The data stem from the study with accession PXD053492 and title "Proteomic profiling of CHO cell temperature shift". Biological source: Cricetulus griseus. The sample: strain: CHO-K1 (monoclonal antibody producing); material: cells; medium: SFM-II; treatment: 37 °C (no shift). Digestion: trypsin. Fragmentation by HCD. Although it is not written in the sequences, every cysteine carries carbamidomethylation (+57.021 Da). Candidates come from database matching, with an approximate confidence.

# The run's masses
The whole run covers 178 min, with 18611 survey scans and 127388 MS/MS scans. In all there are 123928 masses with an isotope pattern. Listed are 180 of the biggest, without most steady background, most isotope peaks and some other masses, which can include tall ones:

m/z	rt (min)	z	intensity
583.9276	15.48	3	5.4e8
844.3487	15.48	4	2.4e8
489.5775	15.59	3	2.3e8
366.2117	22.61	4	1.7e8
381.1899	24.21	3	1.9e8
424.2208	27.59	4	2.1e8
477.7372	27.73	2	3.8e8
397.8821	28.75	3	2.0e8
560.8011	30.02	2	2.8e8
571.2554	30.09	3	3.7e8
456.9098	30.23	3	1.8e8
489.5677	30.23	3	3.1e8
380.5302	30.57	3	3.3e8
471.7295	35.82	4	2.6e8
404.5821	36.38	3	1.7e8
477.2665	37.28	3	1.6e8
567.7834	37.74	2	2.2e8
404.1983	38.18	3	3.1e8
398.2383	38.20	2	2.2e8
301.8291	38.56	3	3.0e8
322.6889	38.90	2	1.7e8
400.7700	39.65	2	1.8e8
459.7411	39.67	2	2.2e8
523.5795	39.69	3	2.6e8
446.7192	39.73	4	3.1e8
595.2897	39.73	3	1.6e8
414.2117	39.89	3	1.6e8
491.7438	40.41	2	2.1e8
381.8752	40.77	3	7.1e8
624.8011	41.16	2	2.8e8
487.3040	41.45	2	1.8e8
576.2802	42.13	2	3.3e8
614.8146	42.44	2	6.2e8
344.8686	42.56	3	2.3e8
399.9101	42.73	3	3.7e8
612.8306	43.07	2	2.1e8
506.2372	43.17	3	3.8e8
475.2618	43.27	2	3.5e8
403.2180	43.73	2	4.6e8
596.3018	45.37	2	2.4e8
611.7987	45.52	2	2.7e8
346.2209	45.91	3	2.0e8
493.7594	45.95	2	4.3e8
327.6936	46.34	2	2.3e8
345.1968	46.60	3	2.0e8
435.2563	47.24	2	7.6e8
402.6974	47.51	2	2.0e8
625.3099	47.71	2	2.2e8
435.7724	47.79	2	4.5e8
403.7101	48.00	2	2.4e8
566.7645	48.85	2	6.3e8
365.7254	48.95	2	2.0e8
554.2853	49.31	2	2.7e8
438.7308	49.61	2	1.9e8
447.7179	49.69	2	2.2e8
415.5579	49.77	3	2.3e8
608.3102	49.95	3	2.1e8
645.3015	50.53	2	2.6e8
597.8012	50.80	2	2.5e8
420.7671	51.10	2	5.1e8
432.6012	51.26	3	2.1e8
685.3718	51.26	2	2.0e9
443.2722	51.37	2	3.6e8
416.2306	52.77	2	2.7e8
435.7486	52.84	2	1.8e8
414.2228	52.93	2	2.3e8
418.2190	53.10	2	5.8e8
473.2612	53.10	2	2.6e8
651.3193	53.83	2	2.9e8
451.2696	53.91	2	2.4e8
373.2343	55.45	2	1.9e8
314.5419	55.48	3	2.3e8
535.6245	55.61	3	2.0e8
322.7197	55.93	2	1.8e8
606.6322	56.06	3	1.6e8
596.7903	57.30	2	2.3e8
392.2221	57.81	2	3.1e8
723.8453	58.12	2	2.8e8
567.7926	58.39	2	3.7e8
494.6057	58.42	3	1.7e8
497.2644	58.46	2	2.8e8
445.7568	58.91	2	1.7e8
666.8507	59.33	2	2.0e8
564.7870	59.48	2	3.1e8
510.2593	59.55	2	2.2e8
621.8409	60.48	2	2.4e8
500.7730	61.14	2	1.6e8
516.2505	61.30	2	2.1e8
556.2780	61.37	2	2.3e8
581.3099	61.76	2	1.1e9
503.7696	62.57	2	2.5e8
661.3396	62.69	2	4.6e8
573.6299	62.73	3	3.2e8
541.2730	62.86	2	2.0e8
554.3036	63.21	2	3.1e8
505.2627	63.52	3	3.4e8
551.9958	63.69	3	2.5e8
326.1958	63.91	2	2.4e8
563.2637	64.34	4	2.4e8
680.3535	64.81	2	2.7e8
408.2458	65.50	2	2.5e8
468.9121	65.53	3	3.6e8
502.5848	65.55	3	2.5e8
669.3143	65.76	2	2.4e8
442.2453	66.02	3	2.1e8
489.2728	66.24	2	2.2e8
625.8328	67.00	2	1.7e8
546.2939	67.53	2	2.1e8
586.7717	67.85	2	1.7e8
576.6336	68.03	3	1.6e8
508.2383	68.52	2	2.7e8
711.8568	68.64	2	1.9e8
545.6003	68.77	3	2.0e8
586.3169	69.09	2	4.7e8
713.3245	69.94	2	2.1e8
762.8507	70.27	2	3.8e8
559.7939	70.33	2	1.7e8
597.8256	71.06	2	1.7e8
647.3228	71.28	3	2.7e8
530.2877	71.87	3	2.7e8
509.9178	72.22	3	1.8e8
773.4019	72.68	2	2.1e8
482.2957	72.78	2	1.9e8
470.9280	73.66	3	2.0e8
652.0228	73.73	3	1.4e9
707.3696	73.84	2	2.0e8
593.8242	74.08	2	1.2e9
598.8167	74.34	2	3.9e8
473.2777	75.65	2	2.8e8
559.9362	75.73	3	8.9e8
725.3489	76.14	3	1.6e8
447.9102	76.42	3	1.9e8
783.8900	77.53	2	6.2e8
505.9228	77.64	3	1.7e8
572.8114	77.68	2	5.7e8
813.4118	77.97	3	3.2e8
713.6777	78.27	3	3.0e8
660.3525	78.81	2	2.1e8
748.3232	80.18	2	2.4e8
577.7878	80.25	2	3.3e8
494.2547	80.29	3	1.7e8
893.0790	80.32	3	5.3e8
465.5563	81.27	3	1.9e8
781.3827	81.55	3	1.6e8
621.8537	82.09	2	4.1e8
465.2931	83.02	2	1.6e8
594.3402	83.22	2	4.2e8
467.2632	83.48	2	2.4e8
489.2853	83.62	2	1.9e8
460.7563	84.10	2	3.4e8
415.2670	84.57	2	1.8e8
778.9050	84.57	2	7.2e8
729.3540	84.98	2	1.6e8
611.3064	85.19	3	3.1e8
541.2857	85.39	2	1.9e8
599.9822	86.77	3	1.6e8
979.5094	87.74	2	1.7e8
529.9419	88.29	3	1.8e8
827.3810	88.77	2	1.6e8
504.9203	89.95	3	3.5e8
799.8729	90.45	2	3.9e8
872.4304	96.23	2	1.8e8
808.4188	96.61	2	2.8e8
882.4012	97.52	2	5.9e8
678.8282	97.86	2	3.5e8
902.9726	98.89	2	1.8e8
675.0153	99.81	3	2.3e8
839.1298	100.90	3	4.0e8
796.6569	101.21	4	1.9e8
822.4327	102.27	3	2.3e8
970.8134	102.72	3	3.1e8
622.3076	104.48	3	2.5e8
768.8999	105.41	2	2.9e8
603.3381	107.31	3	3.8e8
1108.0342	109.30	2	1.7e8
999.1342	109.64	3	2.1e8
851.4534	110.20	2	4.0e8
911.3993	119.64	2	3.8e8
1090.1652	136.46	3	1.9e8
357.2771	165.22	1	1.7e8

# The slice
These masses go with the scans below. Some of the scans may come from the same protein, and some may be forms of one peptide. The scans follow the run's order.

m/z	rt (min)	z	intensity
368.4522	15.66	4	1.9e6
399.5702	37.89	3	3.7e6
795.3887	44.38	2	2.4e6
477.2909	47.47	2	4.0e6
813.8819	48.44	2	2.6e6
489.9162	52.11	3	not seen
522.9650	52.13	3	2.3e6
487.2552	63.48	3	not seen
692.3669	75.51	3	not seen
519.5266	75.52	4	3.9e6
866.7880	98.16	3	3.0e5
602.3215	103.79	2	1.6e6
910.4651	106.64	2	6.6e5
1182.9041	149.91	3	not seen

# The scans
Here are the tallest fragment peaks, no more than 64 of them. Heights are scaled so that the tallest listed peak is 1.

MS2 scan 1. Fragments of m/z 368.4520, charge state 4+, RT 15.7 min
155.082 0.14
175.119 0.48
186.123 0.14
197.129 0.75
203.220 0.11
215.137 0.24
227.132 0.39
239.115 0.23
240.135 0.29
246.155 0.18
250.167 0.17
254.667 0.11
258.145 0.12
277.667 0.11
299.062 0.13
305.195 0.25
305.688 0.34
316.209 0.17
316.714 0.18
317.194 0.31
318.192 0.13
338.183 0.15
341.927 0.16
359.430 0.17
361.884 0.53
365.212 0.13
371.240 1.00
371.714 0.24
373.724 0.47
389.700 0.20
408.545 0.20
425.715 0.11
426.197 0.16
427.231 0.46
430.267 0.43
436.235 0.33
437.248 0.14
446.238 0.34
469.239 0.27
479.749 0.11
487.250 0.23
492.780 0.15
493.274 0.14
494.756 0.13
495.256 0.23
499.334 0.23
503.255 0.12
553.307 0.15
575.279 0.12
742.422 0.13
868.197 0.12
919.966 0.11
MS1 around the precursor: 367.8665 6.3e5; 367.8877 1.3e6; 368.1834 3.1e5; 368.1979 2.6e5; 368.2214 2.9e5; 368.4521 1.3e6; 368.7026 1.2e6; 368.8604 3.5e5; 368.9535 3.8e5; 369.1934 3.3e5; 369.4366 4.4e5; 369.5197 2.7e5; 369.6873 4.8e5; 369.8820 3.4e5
Explained peaks:
y1: 175.119
y3: 371.240
y3^2: 186.123
y4: 499.334
y6: 742.422
y6^2: 371.714
y7^2: 436.235
y8^2: 492.780
b5: 487.250
y5-NH3^2: 305.688
y7-H2O^2: 427.231
b3-NH3: 240.135
b5-H2O: 469.239
Candidates:
- AKGETLEDQKPVR [99%]

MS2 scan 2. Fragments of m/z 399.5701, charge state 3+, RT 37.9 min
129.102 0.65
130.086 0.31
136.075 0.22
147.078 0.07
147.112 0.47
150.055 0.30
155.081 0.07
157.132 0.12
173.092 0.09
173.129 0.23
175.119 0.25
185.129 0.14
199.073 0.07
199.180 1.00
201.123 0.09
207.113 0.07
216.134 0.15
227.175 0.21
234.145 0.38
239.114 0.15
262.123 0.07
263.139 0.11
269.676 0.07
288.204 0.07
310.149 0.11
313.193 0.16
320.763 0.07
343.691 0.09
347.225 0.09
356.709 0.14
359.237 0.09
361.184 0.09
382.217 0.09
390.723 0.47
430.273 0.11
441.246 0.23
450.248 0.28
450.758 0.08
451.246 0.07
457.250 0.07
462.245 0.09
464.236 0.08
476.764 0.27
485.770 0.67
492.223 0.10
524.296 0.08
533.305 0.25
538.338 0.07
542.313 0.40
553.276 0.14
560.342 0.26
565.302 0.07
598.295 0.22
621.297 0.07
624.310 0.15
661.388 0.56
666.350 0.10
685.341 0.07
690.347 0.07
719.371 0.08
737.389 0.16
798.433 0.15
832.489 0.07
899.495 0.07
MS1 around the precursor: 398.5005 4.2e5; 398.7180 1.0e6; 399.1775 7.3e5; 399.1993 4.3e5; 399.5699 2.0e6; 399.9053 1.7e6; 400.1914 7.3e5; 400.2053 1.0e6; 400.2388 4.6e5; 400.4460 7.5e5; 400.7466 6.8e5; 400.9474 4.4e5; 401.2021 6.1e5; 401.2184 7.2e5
Explained peaks:
y1: 147.112
y2: 234.145
y3: 347.225
y6: 560.342
y7: 661.388
y9: 899.495
y9^2: 450.248
y10^2: 485.770
y11^2: 542.313
b2: 227.175
y1-H2O: 129.102
y1-NH3: 130.086
y2-H2O: 216.134
y4-NH3^2: 201.123
y8-H2O^2: 390.723
y9-H2O^2: 441.246
y10-H2O^2: 476.764
y11-H2O^2: 533.305
a2: 199.180
int AT-H2O: 155.081
int LA-CO: 157.132
int AT: 173.092
int LA: 185.129
int TH: 239.114
int ATH: 310.149
Candidates:
- LLATHTAAALSK [99%]

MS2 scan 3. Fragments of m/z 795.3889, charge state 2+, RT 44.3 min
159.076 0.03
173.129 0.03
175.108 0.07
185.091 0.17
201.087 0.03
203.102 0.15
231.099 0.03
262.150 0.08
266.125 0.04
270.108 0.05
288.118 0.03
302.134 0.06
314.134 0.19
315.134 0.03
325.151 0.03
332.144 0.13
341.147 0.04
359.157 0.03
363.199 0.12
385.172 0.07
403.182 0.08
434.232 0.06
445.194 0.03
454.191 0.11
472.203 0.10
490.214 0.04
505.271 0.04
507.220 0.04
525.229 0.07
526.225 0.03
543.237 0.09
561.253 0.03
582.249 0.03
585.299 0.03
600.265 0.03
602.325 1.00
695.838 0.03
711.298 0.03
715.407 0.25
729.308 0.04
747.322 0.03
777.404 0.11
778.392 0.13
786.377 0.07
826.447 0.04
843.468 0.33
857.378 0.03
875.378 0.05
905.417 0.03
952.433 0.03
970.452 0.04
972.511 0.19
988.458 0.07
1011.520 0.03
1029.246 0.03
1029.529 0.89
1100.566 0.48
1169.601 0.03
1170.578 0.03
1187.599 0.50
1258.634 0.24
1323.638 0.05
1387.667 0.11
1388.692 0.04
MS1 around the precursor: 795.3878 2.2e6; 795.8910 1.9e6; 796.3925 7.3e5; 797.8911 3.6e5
Explained peaks:
y2: 262.150
y3: 363.199
y4: 434.232
y5: 505.271
y6: 602.325
y7: 715.407
y8: 843.468
y9: 972.511
y10: 1029.529
y11: 1100.566
y12: 1187.599
y13: 1258.634
y14: 1387.667
b2: 203.102
b3: 332.144
b4: 403.182
b5: 490.214
b6: 561.253
b8: 747.322
b9: 875.378
b10: 988.458
y6-NH3: 585.299
y8-NH3: 826.447
y10-H2O: 1011.520
y12-NH3: 1170.578
b2-H2O: 185.091
b3-H2O: 314.134
b4-H2O: 385.172
b5-H2O: 472.203
b6-H2O: 543.237
b7-H2O: 600.265
b8-H2O: 729.308
b10-H2O: 970.452
a2: 175.108
parent-H2O^2: 786.377
int AS: 159.076
int EA: 201.087
int TE: 231.099
int EAS-H2O: 270.108
int EAS: 288.118
int TEA: 302.134
int EASA: 359.157
Candidates:
- TTEASAGEQLPAATSR [99%]

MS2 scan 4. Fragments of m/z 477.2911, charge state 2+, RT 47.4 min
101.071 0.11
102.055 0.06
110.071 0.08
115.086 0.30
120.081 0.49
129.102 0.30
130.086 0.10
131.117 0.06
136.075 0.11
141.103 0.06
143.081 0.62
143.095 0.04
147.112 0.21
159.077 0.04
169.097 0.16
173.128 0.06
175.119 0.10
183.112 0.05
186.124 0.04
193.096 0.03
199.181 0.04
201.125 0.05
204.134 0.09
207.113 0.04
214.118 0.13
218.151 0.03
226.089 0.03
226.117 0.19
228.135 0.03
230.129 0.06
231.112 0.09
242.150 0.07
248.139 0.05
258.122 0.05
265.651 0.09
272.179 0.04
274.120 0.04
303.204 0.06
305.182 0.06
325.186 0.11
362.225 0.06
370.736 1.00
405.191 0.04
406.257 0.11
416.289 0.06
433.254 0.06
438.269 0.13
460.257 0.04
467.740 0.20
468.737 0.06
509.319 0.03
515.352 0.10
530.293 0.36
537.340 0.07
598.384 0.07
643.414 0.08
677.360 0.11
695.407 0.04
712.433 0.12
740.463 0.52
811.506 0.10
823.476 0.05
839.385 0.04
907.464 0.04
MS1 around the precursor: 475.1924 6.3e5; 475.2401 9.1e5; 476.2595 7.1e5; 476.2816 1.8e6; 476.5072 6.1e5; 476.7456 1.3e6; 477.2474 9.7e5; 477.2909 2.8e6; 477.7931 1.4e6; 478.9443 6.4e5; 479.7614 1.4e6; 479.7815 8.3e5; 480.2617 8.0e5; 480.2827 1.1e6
Explained peaks:
y1: 147.112
y2: 204.134
y3: 303.204
y4: 416.289
y5: 515.352
y6: 643.414
y7: 740.463
y7^2: 370.736
y8: 811.506
y8^2: 406.257
b2: 143.081
b3: 214.118
y1-H2O: 129.102
y1-NH3: 130.086
y7-NH3^2: 362.225
y9-NH3^2: 433.254
a2: 115.086
a3: 186.124
int AP-CO: 141.103
int AP: 169.097
int PQ: 226.117
int QV: 228.135
int PQV: 325.186
int PQVL: 438.269
int PQVLV: 537.340
imm. Q: 101.071
Candidates:
- AAAPQVLVGK [99%]

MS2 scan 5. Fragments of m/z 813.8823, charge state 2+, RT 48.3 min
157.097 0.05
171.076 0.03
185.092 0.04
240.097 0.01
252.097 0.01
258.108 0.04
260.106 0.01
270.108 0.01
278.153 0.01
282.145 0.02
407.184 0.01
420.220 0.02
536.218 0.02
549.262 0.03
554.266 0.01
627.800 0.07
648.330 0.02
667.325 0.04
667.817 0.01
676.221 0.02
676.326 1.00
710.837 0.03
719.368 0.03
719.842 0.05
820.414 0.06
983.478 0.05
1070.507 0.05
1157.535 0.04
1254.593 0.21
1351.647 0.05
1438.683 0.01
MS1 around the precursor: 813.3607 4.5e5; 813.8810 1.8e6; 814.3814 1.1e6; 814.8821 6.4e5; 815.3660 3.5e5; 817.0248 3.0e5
Explained peaks:
y4: 420.220
y5: 549.262
y6: 648.330
y7: 719.368
y8: 820.414
y9: 983.478
y10: 1070.507
y11: 1157.535
y12: 1254.593
y12^2: 627.800
y13: 1351.647
y13^2: 676.326
y14: 1438.683
y14^2: 719.842
y13-H2O^2: 667.325
y13-NH3^2: 667.817
y14-H2O^2: 710.837
b2-H2O: 171.076
b3-H2O: 258.108
int SP-CO: 157.097
int SP: 185.092
int SPP: 282.145
Candidates:
- STSPPSSYTAVESTGR [99%]

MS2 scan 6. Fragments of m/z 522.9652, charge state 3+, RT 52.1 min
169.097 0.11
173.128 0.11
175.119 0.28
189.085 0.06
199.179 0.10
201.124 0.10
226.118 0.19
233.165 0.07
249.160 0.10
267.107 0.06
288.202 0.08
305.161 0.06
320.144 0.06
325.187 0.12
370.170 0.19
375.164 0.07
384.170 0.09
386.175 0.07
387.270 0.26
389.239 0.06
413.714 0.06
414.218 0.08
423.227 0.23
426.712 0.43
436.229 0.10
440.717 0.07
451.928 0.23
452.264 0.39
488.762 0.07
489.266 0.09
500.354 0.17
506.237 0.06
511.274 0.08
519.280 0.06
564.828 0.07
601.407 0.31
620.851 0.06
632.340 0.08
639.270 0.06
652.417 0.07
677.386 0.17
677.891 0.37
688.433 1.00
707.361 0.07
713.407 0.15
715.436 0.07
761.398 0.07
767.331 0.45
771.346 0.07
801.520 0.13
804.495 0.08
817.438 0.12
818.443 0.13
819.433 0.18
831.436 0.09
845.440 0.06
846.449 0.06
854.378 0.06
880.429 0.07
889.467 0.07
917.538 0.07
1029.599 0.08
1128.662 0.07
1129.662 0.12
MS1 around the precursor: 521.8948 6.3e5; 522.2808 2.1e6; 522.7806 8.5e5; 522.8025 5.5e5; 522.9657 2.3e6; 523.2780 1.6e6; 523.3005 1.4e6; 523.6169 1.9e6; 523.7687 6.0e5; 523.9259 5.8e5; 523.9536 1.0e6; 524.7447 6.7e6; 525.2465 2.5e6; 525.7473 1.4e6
Compared with scan 4, this peptide measures about 613.31 Da heavier. Moved by the same mass, divided by the ion's charge: that scan's y2 to 817.438 (y7 here), y4 to 1029.599 (y9 here), y5 to 1128.662 (y10 here), y7^2 to 677.386 (y12^2 here).
Explained peaks:
y3: 389.239
y7: 817.438
y9: 1029.599
y10: 1128.662
y10^2: 564.828
y12^2: 677.386
y12^3: 451.928
b10-H2O: 917.538
y7 isotope: 818.443
Candidates:
- AAAPQVLVGKENLEK [90%]

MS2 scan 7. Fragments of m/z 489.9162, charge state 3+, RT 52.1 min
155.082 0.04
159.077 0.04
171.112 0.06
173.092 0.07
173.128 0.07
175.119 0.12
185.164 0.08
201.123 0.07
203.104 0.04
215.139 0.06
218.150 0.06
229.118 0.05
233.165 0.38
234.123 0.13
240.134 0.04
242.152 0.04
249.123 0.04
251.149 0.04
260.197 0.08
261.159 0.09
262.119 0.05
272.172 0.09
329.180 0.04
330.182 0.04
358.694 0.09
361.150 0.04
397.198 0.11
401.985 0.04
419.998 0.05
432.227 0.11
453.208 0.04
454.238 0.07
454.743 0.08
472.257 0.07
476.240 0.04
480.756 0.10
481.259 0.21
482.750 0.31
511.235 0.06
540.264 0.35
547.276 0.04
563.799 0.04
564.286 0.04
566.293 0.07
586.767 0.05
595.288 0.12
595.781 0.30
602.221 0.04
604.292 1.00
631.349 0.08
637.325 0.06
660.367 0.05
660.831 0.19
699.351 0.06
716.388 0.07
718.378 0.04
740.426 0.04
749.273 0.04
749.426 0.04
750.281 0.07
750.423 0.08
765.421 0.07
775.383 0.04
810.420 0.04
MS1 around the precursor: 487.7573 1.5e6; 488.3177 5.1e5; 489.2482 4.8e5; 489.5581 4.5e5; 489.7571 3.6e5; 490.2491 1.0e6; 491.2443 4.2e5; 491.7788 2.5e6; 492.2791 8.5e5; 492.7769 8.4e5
Explained peaks:
y1: 175.119
y2: 272.172
y6^2: 330.182
y7^2: 358.694
y8^2: 432.227
y9^2: 482.750
y10^2: 540.264
y11^2: 604.292
y12^2: 660.831
b2: 261.159
y7-NH3: 699.351
y11-H2O^2: 595.288
y11-NH3^2: 595.781
a2: 233.165
int TF: 249.123
Candidates:
- FLQDTFGSSGRPR [99%]

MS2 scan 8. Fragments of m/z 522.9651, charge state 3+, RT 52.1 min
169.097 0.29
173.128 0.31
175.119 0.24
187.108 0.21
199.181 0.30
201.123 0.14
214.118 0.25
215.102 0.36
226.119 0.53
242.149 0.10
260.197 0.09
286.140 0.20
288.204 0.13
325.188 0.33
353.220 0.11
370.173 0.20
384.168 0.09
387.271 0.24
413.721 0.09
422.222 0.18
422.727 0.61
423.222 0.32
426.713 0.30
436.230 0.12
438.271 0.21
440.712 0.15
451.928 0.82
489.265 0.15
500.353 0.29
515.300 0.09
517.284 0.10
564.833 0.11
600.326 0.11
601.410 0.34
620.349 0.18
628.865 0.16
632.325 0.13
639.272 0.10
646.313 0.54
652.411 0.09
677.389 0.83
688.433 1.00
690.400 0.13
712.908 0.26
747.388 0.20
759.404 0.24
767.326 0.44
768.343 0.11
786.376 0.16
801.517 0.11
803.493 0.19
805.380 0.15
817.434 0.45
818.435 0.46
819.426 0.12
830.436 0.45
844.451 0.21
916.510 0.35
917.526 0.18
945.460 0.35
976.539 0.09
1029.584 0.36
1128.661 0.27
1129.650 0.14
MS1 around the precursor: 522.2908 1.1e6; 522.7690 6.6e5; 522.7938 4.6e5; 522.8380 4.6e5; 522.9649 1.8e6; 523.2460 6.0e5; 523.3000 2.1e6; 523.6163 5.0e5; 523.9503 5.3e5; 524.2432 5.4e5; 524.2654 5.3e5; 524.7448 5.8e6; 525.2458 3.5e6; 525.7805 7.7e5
The same precursor as scan 6 and at about the same time. The peaks in common include that scan's y7, y9, y10, y10^2, y12^2 and y12^3.
Explained peaks:
y5: 632.325
y7: 817.434
y8: 916.510
y9: 1029.584
y9^2: 515.300
y10: 1128.661
y10^2: 564.833
y11^2: 628.865
y12^2: 677.389
y12^3: 451.928
y13^2: 712.908
b3: 214.118
y11-NH3^2: 620.349
int PQV: 325.188
int PQVL: 438.271
y7 isotope: 818.435
Candidates:
- AAAPQVLVGKENLEK [99%]

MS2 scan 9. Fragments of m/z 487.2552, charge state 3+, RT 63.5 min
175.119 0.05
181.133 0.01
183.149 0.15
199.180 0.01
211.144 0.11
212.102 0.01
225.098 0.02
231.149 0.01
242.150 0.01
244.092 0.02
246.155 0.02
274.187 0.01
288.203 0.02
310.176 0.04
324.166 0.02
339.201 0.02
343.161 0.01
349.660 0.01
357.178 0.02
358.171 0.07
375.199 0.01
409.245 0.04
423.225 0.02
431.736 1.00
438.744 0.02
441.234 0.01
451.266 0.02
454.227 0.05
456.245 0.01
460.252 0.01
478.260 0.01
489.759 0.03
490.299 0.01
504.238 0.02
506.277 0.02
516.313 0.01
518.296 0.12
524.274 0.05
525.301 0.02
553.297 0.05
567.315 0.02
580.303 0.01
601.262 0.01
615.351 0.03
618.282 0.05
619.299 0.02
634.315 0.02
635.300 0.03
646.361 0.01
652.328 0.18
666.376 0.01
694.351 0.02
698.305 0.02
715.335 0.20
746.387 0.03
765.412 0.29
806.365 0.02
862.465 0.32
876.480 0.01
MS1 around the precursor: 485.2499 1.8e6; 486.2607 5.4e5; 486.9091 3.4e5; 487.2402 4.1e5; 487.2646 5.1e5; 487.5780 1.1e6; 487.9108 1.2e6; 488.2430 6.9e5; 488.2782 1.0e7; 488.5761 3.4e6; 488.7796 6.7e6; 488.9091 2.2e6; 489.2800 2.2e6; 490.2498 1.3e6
Explained peaks:
y1: 175.119
y2: 288.203
y3: 451.266
y4: 580.303
y5: 694.351
b2: 225.098
b3: 324.166
y6-NH3: 806.365
b5-H2O: 506.277
b11-H2O^2: 634.315
Candidates:
- SHVLSIENEYIR [90%]

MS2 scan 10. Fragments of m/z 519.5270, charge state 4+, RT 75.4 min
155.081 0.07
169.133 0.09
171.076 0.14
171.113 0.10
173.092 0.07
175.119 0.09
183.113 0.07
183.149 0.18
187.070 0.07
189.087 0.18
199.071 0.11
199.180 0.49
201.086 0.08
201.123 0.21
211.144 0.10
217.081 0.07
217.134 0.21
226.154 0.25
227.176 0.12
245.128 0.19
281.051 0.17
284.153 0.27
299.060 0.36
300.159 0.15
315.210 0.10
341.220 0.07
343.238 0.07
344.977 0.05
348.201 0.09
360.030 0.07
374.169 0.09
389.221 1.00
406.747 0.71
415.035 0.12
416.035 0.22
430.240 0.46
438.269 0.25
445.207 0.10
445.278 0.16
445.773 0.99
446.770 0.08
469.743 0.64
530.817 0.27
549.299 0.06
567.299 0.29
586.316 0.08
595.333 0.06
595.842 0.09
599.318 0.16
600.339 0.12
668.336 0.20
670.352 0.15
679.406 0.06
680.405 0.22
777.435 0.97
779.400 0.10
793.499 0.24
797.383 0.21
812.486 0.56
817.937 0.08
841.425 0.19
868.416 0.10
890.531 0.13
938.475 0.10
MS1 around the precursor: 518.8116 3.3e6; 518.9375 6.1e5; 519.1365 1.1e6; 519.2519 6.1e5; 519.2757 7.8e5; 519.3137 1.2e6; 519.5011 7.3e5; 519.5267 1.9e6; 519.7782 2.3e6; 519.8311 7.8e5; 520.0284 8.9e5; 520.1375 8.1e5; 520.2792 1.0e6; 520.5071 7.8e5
Explained peaks:
y1: 175.119
y4: 430.240
y5: 567.299
y5^2: 284.153
y7: 777.435
y7^2: 389.221
y10^2: 530.817
y11^2: 595.333
b2: 217.081
b2-H2O: 199.071
b6-H2O: 668.336
b7-H2O: 797.383
b8-H2O: 868.416
a2: 189.087
int PIH: 348.201
int PFE: 374.169
int PFEA: 445.207
int PKPFE: 599.318
int PKPFEA: 670.352
Candidates:
- ESPKPFEAEGILPIHPSAR [90%]

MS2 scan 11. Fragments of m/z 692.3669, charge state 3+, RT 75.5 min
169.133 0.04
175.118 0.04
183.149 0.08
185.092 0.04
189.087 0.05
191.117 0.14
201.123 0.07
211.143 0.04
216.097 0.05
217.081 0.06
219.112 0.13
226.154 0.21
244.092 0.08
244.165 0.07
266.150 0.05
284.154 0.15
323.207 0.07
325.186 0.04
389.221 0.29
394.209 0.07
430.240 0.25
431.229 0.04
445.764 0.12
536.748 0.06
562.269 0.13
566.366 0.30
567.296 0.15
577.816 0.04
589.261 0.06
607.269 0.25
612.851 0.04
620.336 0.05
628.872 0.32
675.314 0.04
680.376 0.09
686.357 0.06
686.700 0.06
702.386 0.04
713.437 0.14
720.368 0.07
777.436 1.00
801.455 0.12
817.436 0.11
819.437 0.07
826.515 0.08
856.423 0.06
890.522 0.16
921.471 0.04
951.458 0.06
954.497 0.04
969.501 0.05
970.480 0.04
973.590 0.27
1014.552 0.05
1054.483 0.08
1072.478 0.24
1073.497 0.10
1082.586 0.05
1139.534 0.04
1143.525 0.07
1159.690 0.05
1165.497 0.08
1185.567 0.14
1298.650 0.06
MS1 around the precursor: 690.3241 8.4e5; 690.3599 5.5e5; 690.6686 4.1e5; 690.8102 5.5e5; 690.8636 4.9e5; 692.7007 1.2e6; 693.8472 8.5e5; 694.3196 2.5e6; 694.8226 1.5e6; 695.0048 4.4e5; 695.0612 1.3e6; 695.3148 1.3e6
The same neutral mass as scan 10, at another charge and at about the same time. Shared peaks include that scan's b2, y1, y4, y5, y5^2, y7 and y7^2.
Explained peaks:
y1: 175.118
y4: 430.240
y5: 567.296
y5^2: 284.154
y6: 680.376
y7: 777.436
y7^2: 389.221
y8: 890.522
y8^2: 445.764
y15^2: 817.436
b2: 217.081
b6: 686.357
b10: 1072.478
b10^2: 536.748
b11: 1185.567
b12: 1298.650
b10-H2O: 1054.483
a2: 189.087
parent-NH3^3: 686.700
int LP-CO: 183.149
int SP: 185.092
int LP: 211.143
int PK: 226.154
int PKP: 323.207
Candidates:
- ESPKPFEAEGILPIHPSAR [99%]

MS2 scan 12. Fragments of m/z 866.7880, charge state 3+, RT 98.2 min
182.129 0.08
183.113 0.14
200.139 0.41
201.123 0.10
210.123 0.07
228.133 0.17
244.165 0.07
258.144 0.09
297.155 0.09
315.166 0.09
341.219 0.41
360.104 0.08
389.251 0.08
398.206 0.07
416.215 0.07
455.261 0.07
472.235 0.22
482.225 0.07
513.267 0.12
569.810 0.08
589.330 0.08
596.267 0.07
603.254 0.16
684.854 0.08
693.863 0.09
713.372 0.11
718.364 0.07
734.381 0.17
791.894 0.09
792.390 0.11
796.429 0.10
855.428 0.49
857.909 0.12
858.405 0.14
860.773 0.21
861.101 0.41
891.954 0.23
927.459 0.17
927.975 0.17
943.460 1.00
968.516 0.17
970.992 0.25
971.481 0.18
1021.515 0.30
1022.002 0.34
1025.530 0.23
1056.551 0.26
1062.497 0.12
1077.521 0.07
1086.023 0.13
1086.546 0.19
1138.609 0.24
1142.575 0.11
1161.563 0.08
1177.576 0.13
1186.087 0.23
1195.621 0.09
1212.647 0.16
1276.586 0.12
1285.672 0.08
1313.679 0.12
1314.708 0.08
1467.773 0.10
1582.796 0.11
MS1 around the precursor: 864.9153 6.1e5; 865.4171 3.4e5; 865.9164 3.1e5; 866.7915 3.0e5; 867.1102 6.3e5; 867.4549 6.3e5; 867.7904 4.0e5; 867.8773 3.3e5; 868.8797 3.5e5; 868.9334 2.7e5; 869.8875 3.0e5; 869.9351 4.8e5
Explained peaks:
y2: 244.165
y3: 341.219
y4: 455.261
y4^2: 228.133
y8: 943.460
y8^2: 472.235
y9: 1056.551
y11: 1212.647
y12: 1313.679
b5: 416.215
b11: 1025.530
b11^2: 513.267
b12: 1138.609
b12^2: 569.810
b13: 1285.672
b14^2: 693.863
y11-NH3: 1195.621
y18-NH3^2: 970.992
b5-H2O: 398.206
b14-H2O^2: 684.854
b15-H2O^2: 713.372
parent-H2O^3: 860.773
parent-NH3^3: 861.101
int SL-H2O: 183.113
int SL: 201.123
int TGV: 258.144
int PPTAD: 482.225
int PNNYN: 603.254
Candidates:
- GSASLKPPTADLFTGVLPNNYNPPK [90%]

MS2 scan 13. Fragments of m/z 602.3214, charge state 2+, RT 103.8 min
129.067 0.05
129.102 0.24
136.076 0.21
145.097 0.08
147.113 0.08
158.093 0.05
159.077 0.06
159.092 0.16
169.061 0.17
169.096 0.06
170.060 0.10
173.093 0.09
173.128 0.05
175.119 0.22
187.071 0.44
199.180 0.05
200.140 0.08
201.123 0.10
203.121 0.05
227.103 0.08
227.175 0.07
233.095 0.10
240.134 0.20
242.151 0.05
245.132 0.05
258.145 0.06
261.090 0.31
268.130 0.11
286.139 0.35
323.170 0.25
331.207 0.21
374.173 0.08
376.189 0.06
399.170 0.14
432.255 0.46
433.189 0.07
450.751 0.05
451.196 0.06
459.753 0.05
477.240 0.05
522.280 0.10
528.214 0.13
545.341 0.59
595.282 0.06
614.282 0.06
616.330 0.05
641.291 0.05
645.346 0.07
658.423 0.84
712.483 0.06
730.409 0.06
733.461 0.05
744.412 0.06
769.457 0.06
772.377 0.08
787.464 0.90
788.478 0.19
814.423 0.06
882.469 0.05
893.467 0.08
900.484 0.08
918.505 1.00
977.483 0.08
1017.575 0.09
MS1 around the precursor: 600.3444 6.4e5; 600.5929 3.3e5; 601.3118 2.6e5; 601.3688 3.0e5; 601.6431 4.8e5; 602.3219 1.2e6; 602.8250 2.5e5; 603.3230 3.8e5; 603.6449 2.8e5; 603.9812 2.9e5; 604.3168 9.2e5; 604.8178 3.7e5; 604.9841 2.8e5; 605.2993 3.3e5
Explained peaks:
y1: 175.119
y3: 331.207
y4: 432.255
y5: 545.341
y6: 658.423
y7: 787.464
y8: 918.505
y8^2: 459.753
y9: 1017.575
b2: 187.071
b3: 286.139
y1-NH3: 158.093
y7-H2O: 769.457
y8-H2O^2: 450.751
b2-H2O: 169.061
b3-H2O: 268.130
b4-H2O: 399.170
b5-H2O: 528.214
b6-H2O: 641.291
a2: 159.077
a3: 258.145
int LL-CO: 199.180
int LL: 227.175
int ME-CO: 233.095
int ME: 261.090
int MEL: 374.173
Candidates:
- EGVMELLTGVR [99%]

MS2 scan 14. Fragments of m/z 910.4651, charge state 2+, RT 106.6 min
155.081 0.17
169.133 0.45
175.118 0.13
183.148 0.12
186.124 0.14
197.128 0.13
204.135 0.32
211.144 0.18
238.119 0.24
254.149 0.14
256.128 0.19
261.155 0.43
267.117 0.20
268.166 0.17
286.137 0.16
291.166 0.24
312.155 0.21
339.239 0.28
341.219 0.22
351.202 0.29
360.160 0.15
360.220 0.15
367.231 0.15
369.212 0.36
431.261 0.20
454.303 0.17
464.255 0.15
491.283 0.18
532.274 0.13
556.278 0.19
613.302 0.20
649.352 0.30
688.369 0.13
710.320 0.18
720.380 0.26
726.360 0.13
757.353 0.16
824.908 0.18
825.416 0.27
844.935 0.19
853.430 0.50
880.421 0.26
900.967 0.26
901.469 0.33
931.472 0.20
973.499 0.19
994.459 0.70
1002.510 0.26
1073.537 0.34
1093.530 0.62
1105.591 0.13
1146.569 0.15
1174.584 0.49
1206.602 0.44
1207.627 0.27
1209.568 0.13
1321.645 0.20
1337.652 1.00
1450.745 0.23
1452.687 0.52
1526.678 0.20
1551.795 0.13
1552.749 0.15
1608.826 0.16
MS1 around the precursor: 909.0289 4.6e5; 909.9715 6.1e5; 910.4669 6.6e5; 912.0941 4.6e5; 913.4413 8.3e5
Explained peaks:
y2: 204.135
y3: 291.166
y5: 491.283
y7: 649.352
y9: 880.421
y10: 994.459
y11: 1093.530
y13: 1337.652
y14: 1452.687
y16^2: 824.908
b3: 268.166
b4: 367.231
b6: 613.302
y2-H2O: 186.124
b5-H2O: 464.255
b12-H2O: 1209.568
a4: 339.239
int GP: 155.081
int PV-CO: 169.133
int PV: 197.128
int GPV: 254.149
int PVD: 312.155
int DML: 360.160
int PVDML: 556.278
y16^2 isotope: 825.416
Candidates:
- LGPVDMLVNCAGTSLSGK via the M+1 peak [90%]

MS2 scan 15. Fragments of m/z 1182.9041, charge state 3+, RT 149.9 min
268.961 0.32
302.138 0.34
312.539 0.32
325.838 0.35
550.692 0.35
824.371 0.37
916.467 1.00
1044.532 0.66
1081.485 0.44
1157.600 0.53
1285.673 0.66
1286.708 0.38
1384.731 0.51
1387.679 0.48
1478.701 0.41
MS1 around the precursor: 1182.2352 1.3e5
Explained peaks:
y8: 916.467
y9: 1044.532
y10: 1157.600
y11: 1285.673
y12: 1384.731
a3: 302.138
Candidates:
- EEAATEIMEHLYDDITEAVVQLQGEVLLDDR via the M+2 peak [60%]
- something unlisted [40%]

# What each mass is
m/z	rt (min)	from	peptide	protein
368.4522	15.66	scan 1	AKGETLEDQKPVR	Ndufv3
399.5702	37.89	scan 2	LLATHTAAALSK	Ndufv3
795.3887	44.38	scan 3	TTEASAGEQLPAATSR	Ndufv3
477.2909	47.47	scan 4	AAAPQVLVGK	Ndufv3
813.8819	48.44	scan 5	STSPPSSYTAVESTGR	Ndufv3
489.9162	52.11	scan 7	FLQDTFGSSGRPR	Alpha-mannosidase (A0A061IEI3)
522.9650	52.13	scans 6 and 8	AAAPQVLVGKENLEK	Ndufv3
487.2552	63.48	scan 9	SHVLSIENEYIR	Alpha-mannosidase (A0A061IEI3)
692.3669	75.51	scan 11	ESPKPFEAEGILPIHPSAR	Ndufv3
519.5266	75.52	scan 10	ESPKPFEAEGILPIHPSAR	Ndufv3
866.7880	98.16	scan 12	GSASLKPPTADLFTGVLPNNYNPPK	Alpha-mannosidase (A0A061IEI3)
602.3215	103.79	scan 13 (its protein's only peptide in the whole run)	EGVMELLTGVR	Pars2 (rests on one peptide)
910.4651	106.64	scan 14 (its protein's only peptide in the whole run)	LGPVDMLVNCAGTSLSGK via the M+1 peak	Kdsr (rests on one peptide)
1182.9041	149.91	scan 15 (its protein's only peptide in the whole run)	EEAATEIMEHLYDDITEAVVQLQGEVLLDDR via the M+2 peak (uncertain)	Pars2, if the peptide is right (rests on one peptide)

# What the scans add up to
- Scans 1, 2, 3, 4, 5, 6, 8, 10 and 11: 7 peptides of NADH dehydrogenase [ubiquinone] flavoprotein 3, mitochondrial (Ndufv3, G3HLE5). These scans cover residues 66-93, 277-295, 306-321, 338-352 and 361-373 of its 472 residues.
- Scans 7, 9 and 12: 3 peptides of Alpha-mannosidase (H671_3g9977, A0A061IEI3). These scans cover residues 178-190, 241-265 and 603-614 of its 1010 residues.